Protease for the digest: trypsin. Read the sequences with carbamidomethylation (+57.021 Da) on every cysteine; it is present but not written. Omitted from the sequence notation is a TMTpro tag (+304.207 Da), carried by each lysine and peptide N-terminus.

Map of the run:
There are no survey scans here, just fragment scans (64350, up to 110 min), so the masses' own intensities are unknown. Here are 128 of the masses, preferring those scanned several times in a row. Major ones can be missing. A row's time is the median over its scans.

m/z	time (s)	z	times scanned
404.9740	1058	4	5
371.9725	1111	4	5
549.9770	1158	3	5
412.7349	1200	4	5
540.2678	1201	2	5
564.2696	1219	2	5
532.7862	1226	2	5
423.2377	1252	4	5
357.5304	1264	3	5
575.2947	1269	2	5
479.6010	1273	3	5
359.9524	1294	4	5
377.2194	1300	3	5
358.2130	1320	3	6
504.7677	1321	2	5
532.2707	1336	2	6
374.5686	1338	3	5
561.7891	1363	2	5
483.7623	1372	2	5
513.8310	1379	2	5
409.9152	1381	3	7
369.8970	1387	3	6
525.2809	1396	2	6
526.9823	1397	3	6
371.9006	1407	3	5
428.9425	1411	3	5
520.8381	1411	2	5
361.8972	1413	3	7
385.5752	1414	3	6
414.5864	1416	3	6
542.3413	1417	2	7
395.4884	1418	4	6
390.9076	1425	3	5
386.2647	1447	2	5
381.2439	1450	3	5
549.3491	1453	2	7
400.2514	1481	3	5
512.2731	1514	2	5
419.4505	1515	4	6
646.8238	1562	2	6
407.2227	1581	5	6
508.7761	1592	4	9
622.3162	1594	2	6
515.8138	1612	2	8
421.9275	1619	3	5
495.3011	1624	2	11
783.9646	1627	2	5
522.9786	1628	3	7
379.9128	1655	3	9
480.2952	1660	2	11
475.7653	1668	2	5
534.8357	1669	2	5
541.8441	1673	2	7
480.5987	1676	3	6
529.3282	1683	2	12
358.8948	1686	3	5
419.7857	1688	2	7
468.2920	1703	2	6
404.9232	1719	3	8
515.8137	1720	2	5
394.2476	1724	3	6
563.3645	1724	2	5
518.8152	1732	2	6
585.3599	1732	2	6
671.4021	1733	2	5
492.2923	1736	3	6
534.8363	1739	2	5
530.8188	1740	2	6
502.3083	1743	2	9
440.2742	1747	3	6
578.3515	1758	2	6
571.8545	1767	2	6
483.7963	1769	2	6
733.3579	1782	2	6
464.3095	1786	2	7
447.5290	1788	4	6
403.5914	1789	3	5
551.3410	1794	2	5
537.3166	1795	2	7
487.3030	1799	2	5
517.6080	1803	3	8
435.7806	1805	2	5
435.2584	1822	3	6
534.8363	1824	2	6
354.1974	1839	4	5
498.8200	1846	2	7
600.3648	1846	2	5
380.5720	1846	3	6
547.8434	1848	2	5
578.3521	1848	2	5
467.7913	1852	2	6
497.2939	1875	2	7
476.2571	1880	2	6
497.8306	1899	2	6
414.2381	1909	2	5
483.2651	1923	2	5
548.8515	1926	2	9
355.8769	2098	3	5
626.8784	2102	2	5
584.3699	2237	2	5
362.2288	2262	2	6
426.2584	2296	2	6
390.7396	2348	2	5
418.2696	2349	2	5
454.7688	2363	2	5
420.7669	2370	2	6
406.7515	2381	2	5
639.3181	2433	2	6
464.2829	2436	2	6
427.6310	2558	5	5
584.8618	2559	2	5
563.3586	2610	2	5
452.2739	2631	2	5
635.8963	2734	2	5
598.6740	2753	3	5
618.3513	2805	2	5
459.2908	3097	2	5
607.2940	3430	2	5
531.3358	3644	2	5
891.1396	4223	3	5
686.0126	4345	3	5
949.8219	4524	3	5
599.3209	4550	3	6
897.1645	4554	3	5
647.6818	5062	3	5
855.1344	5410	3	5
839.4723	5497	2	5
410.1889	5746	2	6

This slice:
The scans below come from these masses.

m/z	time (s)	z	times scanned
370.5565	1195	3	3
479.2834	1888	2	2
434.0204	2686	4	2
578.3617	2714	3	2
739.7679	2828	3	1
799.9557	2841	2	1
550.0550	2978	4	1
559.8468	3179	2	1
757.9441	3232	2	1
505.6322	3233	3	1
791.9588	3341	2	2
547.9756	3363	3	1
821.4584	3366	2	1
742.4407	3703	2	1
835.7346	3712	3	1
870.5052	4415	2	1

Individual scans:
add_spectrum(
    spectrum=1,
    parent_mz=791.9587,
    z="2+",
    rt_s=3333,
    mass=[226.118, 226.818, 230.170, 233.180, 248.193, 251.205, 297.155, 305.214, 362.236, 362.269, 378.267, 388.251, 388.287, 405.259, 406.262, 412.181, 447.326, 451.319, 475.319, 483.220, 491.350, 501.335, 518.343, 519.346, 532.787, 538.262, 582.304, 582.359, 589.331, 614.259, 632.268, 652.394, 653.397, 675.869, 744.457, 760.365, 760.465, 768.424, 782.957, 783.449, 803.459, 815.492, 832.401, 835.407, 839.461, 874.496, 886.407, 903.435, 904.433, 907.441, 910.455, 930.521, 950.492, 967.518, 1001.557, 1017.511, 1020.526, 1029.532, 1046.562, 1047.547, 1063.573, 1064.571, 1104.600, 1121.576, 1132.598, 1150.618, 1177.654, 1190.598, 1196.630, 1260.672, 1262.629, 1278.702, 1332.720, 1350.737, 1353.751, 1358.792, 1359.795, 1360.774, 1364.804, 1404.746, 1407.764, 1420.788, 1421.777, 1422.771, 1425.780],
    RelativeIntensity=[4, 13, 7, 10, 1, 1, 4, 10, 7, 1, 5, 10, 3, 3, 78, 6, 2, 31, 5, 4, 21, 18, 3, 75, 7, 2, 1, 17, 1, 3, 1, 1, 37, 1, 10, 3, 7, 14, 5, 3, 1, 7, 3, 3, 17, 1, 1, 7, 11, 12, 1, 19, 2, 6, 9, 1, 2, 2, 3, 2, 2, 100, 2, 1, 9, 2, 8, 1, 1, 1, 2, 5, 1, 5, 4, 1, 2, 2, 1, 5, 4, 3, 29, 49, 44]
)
Interpretation: TIPQADAMK [near certain]
Peak annotations: 451.319 y1 +K | 582.359 y2 +M | 653.397 y3 +A | 768.424 y4 +D | 839.461 y5 +A | 967.518 y6 +Q | 1064.571 y7 +P | 532.787 y7(2+) | 1177.654 y8 +I | 589.331 y8(2+) | 406.262 b1 +T | 519.346 b2 +I | 744.457 b4 +PQ | 815.492 b5 +A | 930.521 b6 +D | 1001.557 b7 +A | 1132.598 b8 +M | 950.492 y6-NH3 | 1046.562 y7-H2O | 1047.547 y7-NH3 | 501.335 b2-H2O | 378.267 a1 | 491.350 a2 | 1104.600 a8 | 782.957 prec-H2O(2+) | 783.449 prec-NH3(2+) | 226.118 int(PQ) | 297.155 int(PQA) | 412.181 int(PQAD) | 483.220 int(PQADA) | 614.259 int(PQADAM) | 305.214 intact tag

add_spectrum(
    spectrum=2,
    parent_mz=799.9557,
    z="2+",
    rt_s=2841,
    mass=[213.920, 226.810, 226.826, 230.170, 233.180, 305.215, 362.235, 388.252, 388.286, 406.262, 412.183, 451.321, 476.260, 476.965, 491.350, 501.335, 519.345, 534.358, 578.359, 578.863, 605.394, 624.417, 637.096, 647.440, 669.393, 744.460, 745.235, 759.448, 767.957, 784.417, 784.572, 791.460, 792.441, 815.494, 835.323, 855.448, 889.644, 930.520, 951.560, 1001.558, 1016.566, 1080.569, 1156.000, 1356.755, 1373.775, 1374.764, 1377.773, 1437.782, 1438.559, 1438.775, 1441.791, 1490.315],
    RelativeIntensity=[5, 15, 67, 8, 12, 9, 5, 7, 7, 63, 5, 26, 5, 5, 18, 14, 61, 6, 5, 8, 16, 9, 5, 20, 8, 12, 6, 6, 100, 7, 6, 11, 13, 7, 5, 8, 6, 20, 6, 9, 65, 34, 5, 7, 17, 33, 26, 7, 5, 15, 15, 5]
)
Against scan 1, this peptide measures about 15.99 Da heavier. Recurring here: scan 1's b1, b2, b4, b5, b6, b7 and y1. Moved by the same mass: scan 1's y3 to 669.393, y4 to 784.417, y5 to 855.448, y7 to 1080.569.
Interpretation: TIPQADAM(ox)K [near certain]
Peak annotations: 451.321 y1 +K | 669.393 y3 +AM(ox) | 784.417 y4 +D | 855.448 y5 +A | 1080.569 y7 +PQ | 406.262 b1 +T | 519.345 b2 +I | 744.460 b4 +PQ | 815.494 b5 +A | 930.520 b6 +D | 1001.558 b7 +A | 534.358 y2-CH4SO | 605.394 y3-CH4SO | 791.460 y5-CH4SO | 1016.566 y7-CH4SO | 501.335 b2-H2O | 491.350 a2 | 767.957 prec-CH4SO(2+) | 412.183 int(PQAD) | 305.215 intact tag

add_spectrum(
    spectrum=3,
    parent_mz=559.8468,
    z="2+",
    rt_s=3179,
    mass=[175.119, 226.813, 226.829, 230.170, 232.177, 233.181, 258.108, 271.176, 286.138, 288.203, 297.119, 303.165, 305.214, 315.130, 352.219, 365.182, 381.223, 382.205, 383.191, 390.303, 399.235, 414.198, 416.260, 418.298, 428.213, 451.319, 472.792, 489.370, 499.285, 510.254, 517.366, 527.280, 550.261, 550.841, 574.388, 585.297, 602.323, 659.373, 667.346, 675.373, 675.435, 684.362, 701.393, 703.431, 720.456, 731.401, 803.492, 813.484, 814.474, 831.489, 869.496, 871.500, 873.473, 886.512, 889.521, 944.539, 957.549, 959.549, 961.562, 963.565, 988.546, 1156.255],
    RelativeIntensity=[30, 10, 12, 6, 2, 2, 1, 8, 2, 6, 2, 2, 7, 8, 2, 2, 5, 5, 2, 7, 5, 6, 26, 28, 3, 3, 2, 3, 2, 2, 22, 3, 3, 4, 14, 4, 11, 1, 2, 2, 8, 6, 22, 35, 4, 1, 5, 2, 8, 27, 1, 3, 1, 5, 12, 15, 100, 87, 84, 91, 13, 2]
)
Interpretation: LVGEQLR [near certain]
Peak annotations: 175.119 y1 +R | 288.203 y2 +L | 416.260 y3 +Q | 602.323 y5 +GE | 701.393 y6 +V | 418.298 b1 +L | 517.366 b2 +V | 574.388 b3 +G | 703.431 b4 +E | 831.489 b5 +Q | 271.176 y2-NH3 | 399.235 y3-NH3 | 585.297 y5-NH3 | 684.362 y6-NH3 | 813.484 b5-H2O | 390.303 a1 | 489.370 a2 | 675.435 a4 | 803.492 a5 | 550.841 prec-H2O(2+) | 286.138 int(VGE) | 297.119 int(GEQ-H2O) | 315.130 int(GEQ) | 414.198 int(VGEQ) | 428.213 int(GEQL) | 305.214 intact tag

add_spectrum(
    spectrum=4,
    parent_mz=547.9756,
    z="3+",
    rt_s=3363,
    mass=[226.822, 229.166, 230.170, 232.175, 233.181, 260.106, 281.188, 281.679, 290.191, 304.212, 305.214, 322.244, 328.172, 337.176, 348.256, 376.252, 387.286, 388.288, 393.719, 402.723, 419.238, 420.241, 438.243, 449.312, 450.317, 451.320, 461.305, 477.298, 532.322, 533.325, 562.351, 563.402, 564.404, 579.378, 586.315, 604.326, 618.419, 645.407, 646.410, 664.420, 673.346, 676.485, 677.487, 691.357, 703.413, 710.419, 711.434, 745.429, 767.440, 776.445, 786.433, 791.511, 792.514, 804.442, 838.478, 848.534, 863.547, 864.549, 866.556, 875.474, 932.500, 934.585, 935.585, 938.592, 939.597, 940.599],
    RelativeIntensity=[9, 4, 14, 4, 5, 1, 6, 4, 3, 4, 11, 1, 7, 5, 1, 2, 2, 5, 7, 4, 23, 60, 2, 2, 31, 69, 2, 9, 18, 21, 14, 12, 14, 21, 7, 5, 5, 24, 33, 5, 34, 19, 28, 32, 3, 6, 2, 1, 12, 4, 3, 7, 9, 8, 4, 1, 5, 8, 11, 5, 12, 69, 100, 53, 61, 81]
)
Interpretation: DPSSLAGMQK [near certain]
Peak annotations: 451.320 y1 +K | 579.378 y2 +Q | 290.191 y2(2+) | 710.419 y3 +M | 767.440 y4 +G | 838.478 y5 +A | 420.241 b1 +D | 604.326 b3 +PS | 691.357 b4 +S | 804.442 b5 +L | 875.474 b6 +A | 932.500 b7 +G | 562.351 y2-NH3 | 281.679 y2-NH3(2+) | 586.315 b3-H2O | 673.346 b4-H2O | 786.433 b5-H2O | 776.445 a5 | 260.106 int(AGM) | 305.214 intact tag

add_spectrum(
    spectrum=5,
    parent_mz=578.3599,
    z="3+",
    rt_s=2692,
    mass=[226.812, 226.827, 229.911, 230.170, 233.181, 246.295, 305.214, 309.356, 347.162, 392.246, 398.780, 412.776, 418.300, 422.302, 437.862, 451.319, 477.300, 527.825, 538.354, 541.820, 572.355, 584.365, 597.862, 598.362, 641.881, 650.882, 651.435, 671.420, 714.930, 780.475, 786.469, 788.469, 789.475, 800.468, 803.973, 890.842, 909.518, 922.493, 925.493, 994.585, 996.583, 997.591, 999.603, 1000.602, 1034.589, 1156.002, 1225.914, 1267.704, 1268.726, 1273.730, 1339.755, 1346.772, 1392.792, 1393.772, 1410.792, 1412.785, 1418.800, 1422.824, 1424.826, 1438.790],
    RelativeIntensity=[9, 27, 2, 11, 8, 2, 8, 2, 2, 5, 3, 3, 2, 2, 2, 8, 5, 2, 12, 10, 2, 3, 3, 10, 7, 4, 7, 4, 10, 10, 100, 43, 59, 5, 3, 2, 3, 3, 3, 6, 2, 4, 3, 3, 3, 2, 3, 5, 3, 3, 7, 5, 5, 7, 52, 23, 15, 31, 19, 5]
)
Interpretation: SKEELSK [very likely]
Peak annotations: 451.319 y1 +K | 538.354 y2 +S | 651.435 y3 +L | 780.475 y4 +E | 909.518 y5 +E | 671.420 y6(2+) +K | 392.246 b1 +S | 412.776 b2(2+) +K | 477.300 b3(2+) +E | 541.820 b4(2+) +E | 598.362 b5(2+) +L | 641.881 b6(2+) +S | 572.355 prec-H2O(3+) | 305.214 intact tag

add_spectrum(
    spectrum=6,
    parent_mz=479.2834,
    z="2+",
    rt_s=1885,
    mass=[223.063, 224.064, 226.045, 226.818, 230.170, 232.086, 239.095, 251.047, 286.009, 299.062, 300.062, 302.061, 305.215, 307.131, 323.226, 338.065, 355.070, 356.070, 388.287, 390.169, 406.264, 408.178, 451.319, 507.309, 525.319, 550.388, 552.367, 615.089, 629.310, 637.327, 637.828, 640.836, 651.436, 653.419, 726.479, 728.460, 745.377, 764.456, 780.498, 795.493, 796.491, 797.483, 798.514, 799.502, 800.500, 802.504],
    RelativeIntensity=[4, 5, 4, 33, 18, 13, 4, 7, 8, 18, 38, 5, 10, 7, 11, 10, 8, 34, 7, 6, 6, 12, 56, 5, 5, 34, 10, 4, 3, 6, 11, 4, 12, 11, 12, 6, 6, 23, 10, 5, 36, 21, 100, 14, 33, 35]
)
Interpretation: not identified

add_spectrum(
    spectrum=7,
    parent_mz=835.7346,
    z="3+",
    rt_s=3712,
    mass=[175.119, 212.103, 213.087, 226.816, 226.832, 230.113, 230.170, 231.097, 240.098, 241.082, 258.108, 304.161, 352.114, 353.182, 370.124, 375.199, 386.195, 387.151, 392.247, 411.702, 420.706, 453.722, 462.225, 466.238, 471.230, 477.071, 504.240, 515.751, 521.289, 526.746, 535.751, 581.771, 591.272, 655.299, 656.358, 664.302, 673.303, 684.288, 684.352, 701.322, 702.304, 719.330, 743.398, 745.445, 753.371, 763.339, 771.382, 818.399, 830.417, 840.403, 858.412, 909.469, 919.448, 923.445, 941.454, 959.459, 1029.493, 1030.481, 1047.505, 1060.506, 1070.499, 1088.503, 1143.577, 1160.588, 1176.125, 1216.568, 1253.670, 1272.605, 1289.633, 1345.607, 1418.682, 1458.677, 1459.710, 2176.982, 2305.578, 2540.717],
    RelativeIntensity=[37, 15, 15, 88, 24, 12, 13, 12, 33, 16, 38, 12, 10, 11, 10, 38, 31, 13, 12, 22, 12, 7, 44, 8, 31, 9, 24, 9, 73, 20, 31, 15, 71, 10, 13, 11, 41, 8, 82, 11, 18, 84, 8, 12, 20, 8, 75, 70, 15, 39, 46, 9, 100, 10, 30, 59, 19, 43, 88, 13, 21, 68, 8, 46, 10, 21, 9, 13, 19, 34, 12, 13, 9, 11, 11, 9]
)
Interpretation: SEYSSTEQELQTVQSEAER [near certain]
Peak annotations: 175.119 y1 +R | 304.161 y2 +E | 375.199 y3 +A | 504.240 y4 +E | 591.272 y5 +S | 719.330 y6 +Q | 818.399 y7 +V | 919.448 y8 +T | 1047.505 y9 +Q | 1160.588 y10 +L | 1289.633 y11 +E | 392.247 b1 +S | 521.289 b2 +E | 684.352 b3 +Y | 771.382 b4 +S | 858.412 b5 +S | 959.459 b6 +T | 1088.503 b7 +E | 1216.568 b8 +Q | 1345.607 b9 +E | 1458.677 b10 +L | 701.322 y6-H2O | 702.304 y6-NH3 | 1029.493 y9-H2O | 1030.481 y9-NH3 | 1272.605 y11-NH3 | 753.371 b4-H2O | 840.403 b5-H2O | 941.454 b6-H2O | 1070.499 b7-H2O | 656.358 a3 | 830.417 a5 | 1060.506 a7 | 212.103 int(QT-H2O) | 213.087 int(TE-H2O) | 230.113 int(QT) | 231.097 int(TE) | 240.098 int(EQ-H2O) | 258.108 int(EQ) | 387.151 int(EQE)

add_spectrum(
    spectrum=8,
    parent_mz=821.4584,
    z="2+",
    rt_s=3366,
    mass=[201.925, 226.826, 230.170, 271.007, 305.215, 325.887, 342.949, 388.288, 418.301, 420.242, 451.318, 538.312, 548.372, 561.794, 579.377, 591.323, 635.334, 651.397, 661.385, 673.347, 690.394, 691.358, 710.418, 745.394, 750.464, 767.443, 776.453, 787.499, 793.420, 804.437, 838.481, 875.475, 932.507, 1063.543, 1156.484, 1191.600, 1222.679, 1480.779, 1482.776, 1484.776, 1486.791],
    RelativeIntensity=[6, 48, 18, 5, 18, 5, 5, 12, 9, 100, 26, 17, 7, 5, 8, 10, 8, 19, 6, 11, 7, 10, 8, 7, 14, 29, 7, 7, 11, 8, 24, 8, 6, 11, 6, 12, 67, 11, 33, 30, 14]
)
Same neutral mass as scan 4, at another charge and at about the same time. Recurring here: that scan's b5, b6, b7, y1, y2, y3, y4 and y5.
Interpretation: DPSSLAGMQK [near certain]
Peak annotations: 451.318 y1 +K | 579.377 y2 +Q | 710.418 y3 +M | 767.443 y4 +G | 838.481 y5 +A | 1222.679 y9 | 420.242 b1 +D | 691.358 b4 +PSS | 804.437 b5 +L | 875.475 b6 +A | 932.507 b7 +G | 1063.543 b8 +M | 1191.600 b9 +Q | 673.347 b4-H2O | 776.453 a5 | 305.215 intact tag

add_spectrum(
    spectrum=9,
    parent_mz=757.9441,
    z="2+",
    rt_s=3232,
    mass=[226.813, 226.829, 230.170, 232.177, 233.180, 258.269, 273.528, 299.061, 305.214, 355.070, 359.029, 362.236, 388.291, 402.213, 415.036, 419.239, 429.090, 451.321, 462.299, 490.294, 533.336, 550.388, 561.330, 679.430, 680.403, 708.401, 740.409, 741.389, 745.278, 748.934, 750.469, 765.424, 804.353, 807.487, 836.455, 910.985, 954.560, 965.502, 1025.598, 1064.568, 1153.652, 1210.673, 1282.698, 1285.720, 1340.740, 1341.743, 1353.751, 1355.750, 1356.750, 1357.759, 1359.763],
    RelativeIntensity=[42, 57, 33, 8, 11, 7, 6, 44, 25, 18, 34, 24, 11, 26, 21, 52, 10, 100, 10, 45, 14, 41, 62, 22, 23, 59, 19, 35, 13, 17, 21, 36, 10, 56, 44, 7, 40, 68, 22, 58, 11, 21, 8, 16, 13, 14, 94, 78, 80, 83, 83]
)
Interpretation: GQAFGAEVK [near certain]
Peak annotations: 451.321 y1 +K | 550.388 y2 +V | 679.430 y3 +E | 750.469 y4 +A | 807.487 y5 +G | 954.560 y6 +F | 1025.598 y7 +A | 1153.652 y8 +Q | 362.236 b1 +G | 490.294 b2 +Q | 561.330 b3 +A | 708.401 b4 +F | 765.424 b5 +G | 836.455 b6 +A | 965.502 b7 +E | 1064.568 b8 +V | 462.299 a2 | 533.336 a3 | 680.403 a4 | 748.934 prec-H2O(2+) | 305.214 intact tag

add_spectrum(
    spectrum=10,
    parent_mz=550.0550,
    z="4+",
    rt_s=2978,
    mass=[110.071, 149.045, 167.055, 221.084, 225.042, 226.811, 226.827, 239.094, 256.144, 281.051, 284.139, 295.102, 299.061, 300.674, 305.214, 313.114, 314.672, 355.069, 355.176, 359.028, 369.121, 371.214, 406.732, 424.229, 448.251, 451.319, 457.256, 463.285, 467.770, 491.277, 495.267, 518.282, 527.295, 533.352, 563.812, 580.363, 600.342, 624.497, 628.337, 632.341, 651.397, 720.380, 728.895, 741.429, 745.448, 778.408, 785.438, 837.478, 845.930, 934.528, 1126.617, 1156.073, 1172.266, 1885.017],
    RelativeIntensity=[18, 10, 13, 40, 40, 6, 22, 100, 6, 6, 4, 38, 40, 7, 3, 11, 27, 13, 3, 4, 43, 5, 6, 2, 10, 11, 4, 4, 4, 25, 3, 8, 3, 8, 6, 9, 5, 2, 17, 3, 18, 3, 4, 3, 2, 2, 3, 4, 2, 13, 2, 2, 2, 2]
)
Interpretation: GEHIATVNHPWAEK [near certain]
Peak annotations: 451.319 y1 +K | 580.363 y2 +E | 651.397 y3 +A | 837.478 y4 +W | 934.528 y5 +P | 467.770 y5(2+) | 728.895 y10(2+) | 785.438 y11(2+) +I | 491.277 b2 +GE | 628.337 b3 +H | 314.672 b3(2+) | 371.214 b4(2+) +I | 406.732 b5(2+) +A | 457.256 b6(2+) +T | 1126.617 b8 +VN | 563.812 b8(2+) | 632.341 b9(2+) +H | 527.295 y6-H2O(2+) | 720.380 y10-NH3(2+) | 448.251 b6-H2O(2+) | 463.285 a2 | 600.342 a3 | 355.176 int(PWA) | 110.071 immonium H | 305.214 intact tag

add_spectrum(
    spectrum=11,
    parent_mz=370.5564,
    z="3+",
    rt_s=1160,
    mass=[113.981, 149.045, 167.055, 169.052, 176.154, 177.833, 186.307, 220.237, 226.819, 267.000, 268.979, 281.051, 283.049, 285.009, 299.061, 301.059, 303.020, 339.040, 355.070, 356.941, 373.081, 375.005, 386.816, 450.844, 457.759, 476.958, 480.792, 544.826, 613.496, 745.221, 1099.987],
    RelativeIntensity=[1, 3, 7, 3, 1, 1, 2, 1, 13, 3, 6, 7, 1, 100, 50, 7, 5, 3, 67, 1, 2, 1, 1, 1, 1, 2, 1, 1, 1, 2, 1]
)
Interpretation: not identified

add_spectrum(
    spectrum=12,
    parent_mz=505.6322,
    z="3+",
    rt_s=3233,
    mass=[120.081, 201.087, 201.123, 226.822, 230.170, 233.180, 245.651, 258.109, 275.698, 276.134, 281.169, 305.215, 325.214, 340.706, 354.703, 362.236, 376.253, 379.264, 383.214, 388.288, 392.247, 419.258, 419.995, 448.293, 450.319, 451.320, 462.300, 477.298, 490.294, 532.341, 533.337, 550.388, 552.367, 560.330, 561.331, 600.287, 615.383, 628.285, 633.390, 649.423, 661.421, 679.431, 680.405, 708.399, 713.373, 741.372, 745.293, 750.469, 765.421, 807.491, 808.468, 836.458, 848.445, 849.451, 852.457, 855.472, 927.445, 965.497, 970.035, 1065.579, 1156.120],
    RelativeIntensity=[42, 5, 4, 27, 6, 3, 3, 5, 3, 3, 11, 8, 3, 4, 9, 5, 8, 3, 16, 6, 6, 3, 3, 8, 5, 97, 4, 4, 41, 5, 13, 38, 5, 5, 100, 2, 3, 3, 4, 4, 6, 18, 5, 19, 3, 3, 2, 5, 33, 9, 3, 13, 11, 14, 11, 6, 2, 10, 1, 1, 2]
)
Same neutral mass as scan 9, at another charge and at about the same time. Recurring here: that scan's b5, b6, b7, y1, y2, y3, y4 and y5.
Interpretation: GQAFGAEVK [near certain]
Peak annotations: 451.320 y1 +K | 550.388 y2 +V | 275.698 y2(2+) | 679.431 y3 +E | 750.469 y4 +A | 807.491 y5 +G | 362.236 b1 +G | 490.294 b2 +Q | 561.331 b3 +A | 708.399 b4 +F | 765.421 b5 +G | 836.458 b6 +A | 965.497 b7 +E | 661.421 y3-H2O | 462.300 a2 | 533.337 a3 | 680.405 a4 | 808.468 a6 | 201.087 int(AE) | 258.109 int(GAE) | 276.134 int(AFG) | 120.081 immonium F | 305.215 intact tag

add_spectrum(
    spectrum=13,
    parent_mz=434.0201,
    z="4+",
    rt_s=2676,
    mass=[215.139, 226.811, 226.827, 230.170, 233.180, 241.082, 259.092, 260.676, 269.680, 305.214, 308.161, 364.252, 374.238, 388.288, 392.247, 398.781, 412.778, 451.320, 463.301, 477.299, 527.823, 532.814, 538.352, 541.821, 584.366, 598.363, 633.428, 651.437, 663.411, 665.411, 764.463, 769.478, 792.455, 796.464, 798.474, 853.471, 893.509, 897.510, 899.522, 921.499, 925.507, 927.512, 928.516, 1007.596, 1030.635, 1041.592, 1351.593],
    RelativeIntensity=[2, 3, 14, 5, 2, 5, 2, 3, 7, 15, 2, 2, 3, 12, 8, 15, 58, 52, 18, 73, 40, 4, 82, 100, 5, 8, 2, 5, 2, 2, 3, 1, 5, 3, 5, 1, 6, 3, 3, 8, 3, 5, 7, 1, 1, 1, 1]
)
The same neutral mass as scan 5, in a different charge state and at about the same time. The peaks in common include scan 5's b1, b2(2+), b3(2+), b4(2+), b5(2+), y1, y2 and y3.
Interpretation: SKEELSK [very likely]
Peak annotations: 451.320 y1 +K | 538.352 y2 +S | 269.680 y2(2+) | 651.437 y3 +L | 392.247 b1 +S | 412.778 b2(2+) +K | 477.299 b3(2+) +E | 541.821 b4(2+) +E | 598.363 b5(2+) +L | 260.676 y2-H2O(2+) | 633.428 y3-H2O | 532.814 b4-H2O(2+) | 364.252 a1 | 241.082 int(EE-H2O) | 259.092 int(EE) | 305.214 intact tag

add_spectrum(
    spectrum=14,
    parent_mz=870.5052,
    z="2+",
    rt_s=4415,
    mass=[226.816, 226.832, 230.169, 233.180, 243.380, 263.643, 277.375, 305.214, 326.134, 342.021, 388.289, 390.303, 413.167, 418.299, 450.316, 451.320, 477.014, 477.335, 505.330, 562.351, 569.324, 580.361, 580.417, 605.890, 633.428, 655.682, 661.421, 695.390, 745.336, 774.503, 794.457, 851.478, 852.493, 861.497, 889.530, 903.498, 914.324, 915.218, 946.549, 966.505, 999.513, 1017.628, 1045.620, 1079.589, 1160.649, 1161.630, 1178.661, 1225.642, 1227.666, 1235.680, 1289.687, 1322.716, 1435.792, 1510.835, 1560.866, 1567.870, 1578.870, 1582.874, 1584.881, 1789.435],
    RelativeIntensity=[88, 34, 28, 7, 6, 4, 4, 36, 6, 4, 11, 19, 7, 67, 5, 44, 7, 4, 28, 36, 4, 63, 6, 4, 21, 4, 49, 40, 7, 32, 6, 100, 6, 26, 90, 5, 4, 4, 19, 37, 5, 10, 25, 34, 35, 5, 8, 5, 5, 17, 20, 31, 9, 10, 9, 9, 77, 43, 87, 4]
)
Interpretation: LAVENLTDEK [toss-up]
Peak annotations: 451.320 y1 +K | 580.361 y2 +E | 695.390 y3 +D | 1322.716 y9 | 418.299 b1 +L | 1045.620 b7 | 1160.649 b8 +D | 1289.687 b9 +E | 562.351 y2-H2O | 390.303 a1 | 1017.628 a7 | 861.497 prec-H2O(2+) | 305.214 intact tag

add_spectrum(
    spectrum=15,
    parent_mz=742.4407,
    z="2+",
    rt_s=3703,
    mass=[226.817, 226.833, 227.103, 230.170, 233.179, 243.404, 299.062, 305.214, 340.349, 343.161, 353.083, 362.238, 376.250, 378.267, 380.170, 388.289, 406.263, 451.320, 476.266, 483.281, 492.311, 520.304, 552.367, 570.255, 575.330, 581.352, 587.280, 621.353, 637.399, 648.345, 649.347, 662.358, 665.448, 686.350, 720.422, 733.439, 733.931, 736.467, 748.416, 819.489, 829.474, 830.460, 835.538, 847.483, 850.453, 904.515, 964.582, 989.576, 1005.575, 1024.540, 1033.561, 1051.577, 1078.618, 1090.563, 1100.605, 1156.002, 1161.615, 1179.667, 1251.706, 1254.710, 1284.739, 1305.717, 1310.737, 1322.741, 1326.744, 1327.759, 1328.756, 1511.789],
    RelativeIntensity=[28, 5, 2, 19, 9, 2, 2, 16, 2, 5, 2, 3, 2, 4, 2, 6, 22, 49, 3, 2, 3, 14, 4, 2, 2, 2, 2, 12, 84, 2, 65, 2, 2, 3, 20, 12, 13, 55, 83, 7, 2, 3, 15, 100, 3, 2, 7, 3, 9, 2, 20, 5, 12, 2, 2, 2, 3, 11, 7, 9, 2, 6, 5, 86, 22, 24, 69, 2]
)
Interpretation: TNEVVWK [near certain]
Peak annotations: 451.320 y1 +K | 637.399 y2 +W | 736.467 y3 +V | 835.538 y4 +V | 964.582 y5 +E | 1078.618 y6 +N | 406.263 b1 +T | 520.304 b2 +N | 649.347 b3 +E | 748.416 b4 +V | 847.483 b5 +V | 1033.561 b6 +W | 829.474 b5-H2O | 830.460 b5-NH3 | 378.267 a1 | 492.311 a2 | 621.353 a3 | 720.422 a4 | 819.489 a5 | 1005.575 a6 | 733.439 prec-H2O(2+) | 733.931 prec-NH3(2+) | 343.161 int(NEV) | 305.214 intact tag

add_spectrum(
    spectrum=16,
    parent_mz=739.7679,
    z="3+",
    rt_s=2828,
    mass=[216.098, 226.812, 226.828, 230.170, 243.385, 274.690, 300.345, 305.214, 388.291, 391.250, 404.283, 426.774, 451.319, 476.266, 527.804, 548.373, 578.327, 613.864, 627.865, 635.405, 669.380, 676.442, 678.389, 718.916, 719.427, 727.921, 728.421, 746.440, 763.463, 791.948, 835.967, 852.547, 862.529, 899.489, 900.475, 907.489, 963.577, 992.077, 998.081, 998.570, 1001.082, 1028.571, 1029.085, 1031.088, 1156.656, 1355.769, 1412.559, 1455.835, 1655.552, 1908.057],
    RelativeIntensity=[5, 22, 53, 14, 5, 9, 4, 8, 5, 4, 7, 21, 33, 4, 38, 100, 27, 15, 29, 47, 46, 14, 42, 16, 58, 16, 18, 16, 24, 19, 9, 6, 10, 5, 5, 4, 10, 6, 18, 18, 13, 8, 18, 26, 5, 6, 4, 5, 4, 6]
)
Interpretation: KDSDTVTVQSPK [near certain]
Peak annotations: 451.319 y1 +K | 548.373 y2 +P | 274.690 y2(2+) | 635.405 y3 +S | 763.463 y4 +Q | 862.529 y5 +V | 963.577 y6 +T | 852.547 b2 +KD | 426.774 b2(2+) | 527.804 b4(2+) +SD | 578.327 b5(2+) +T | 627.865 b6(2+) +V | 1355.769 b7 +T | 678.389 b7(2+) | 727.921 b8(2+) +V | 791.948 b9(2+) +Q | 746.440 y4-NH3 | 669.380 b7-H2O(2+) | 718.916 b8-H2O(2+) | 216.098 int(QS) | 305.214 intact tag | 728.421 b8(2+) isotope

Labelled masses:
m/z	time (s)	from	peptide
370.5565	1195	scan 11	no label
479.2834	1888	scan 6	no label
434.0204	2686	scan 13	SKEELSK
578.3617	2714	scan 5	SKEELSK
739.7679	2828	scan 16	KDSDTVTVQSPK
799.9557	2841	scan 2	TIPQADAM(ox)K
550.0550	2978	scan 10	GEHIATVNHPWAEK
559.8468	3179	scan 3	LVGEQLR
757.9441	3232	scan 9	GQAFGAEVK
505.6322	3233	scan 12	GQAFGAEVK
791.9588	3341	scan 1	TIPQADAMK
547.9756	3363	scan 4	DPSSLAGMQK
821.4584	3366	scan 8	DPSSLAGMQK
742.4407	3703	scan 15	TNEVVWK
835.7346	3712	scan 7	SEYSSTEQELQTVQSEAER
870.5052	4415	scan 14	LAVENLTDEK (only a guess)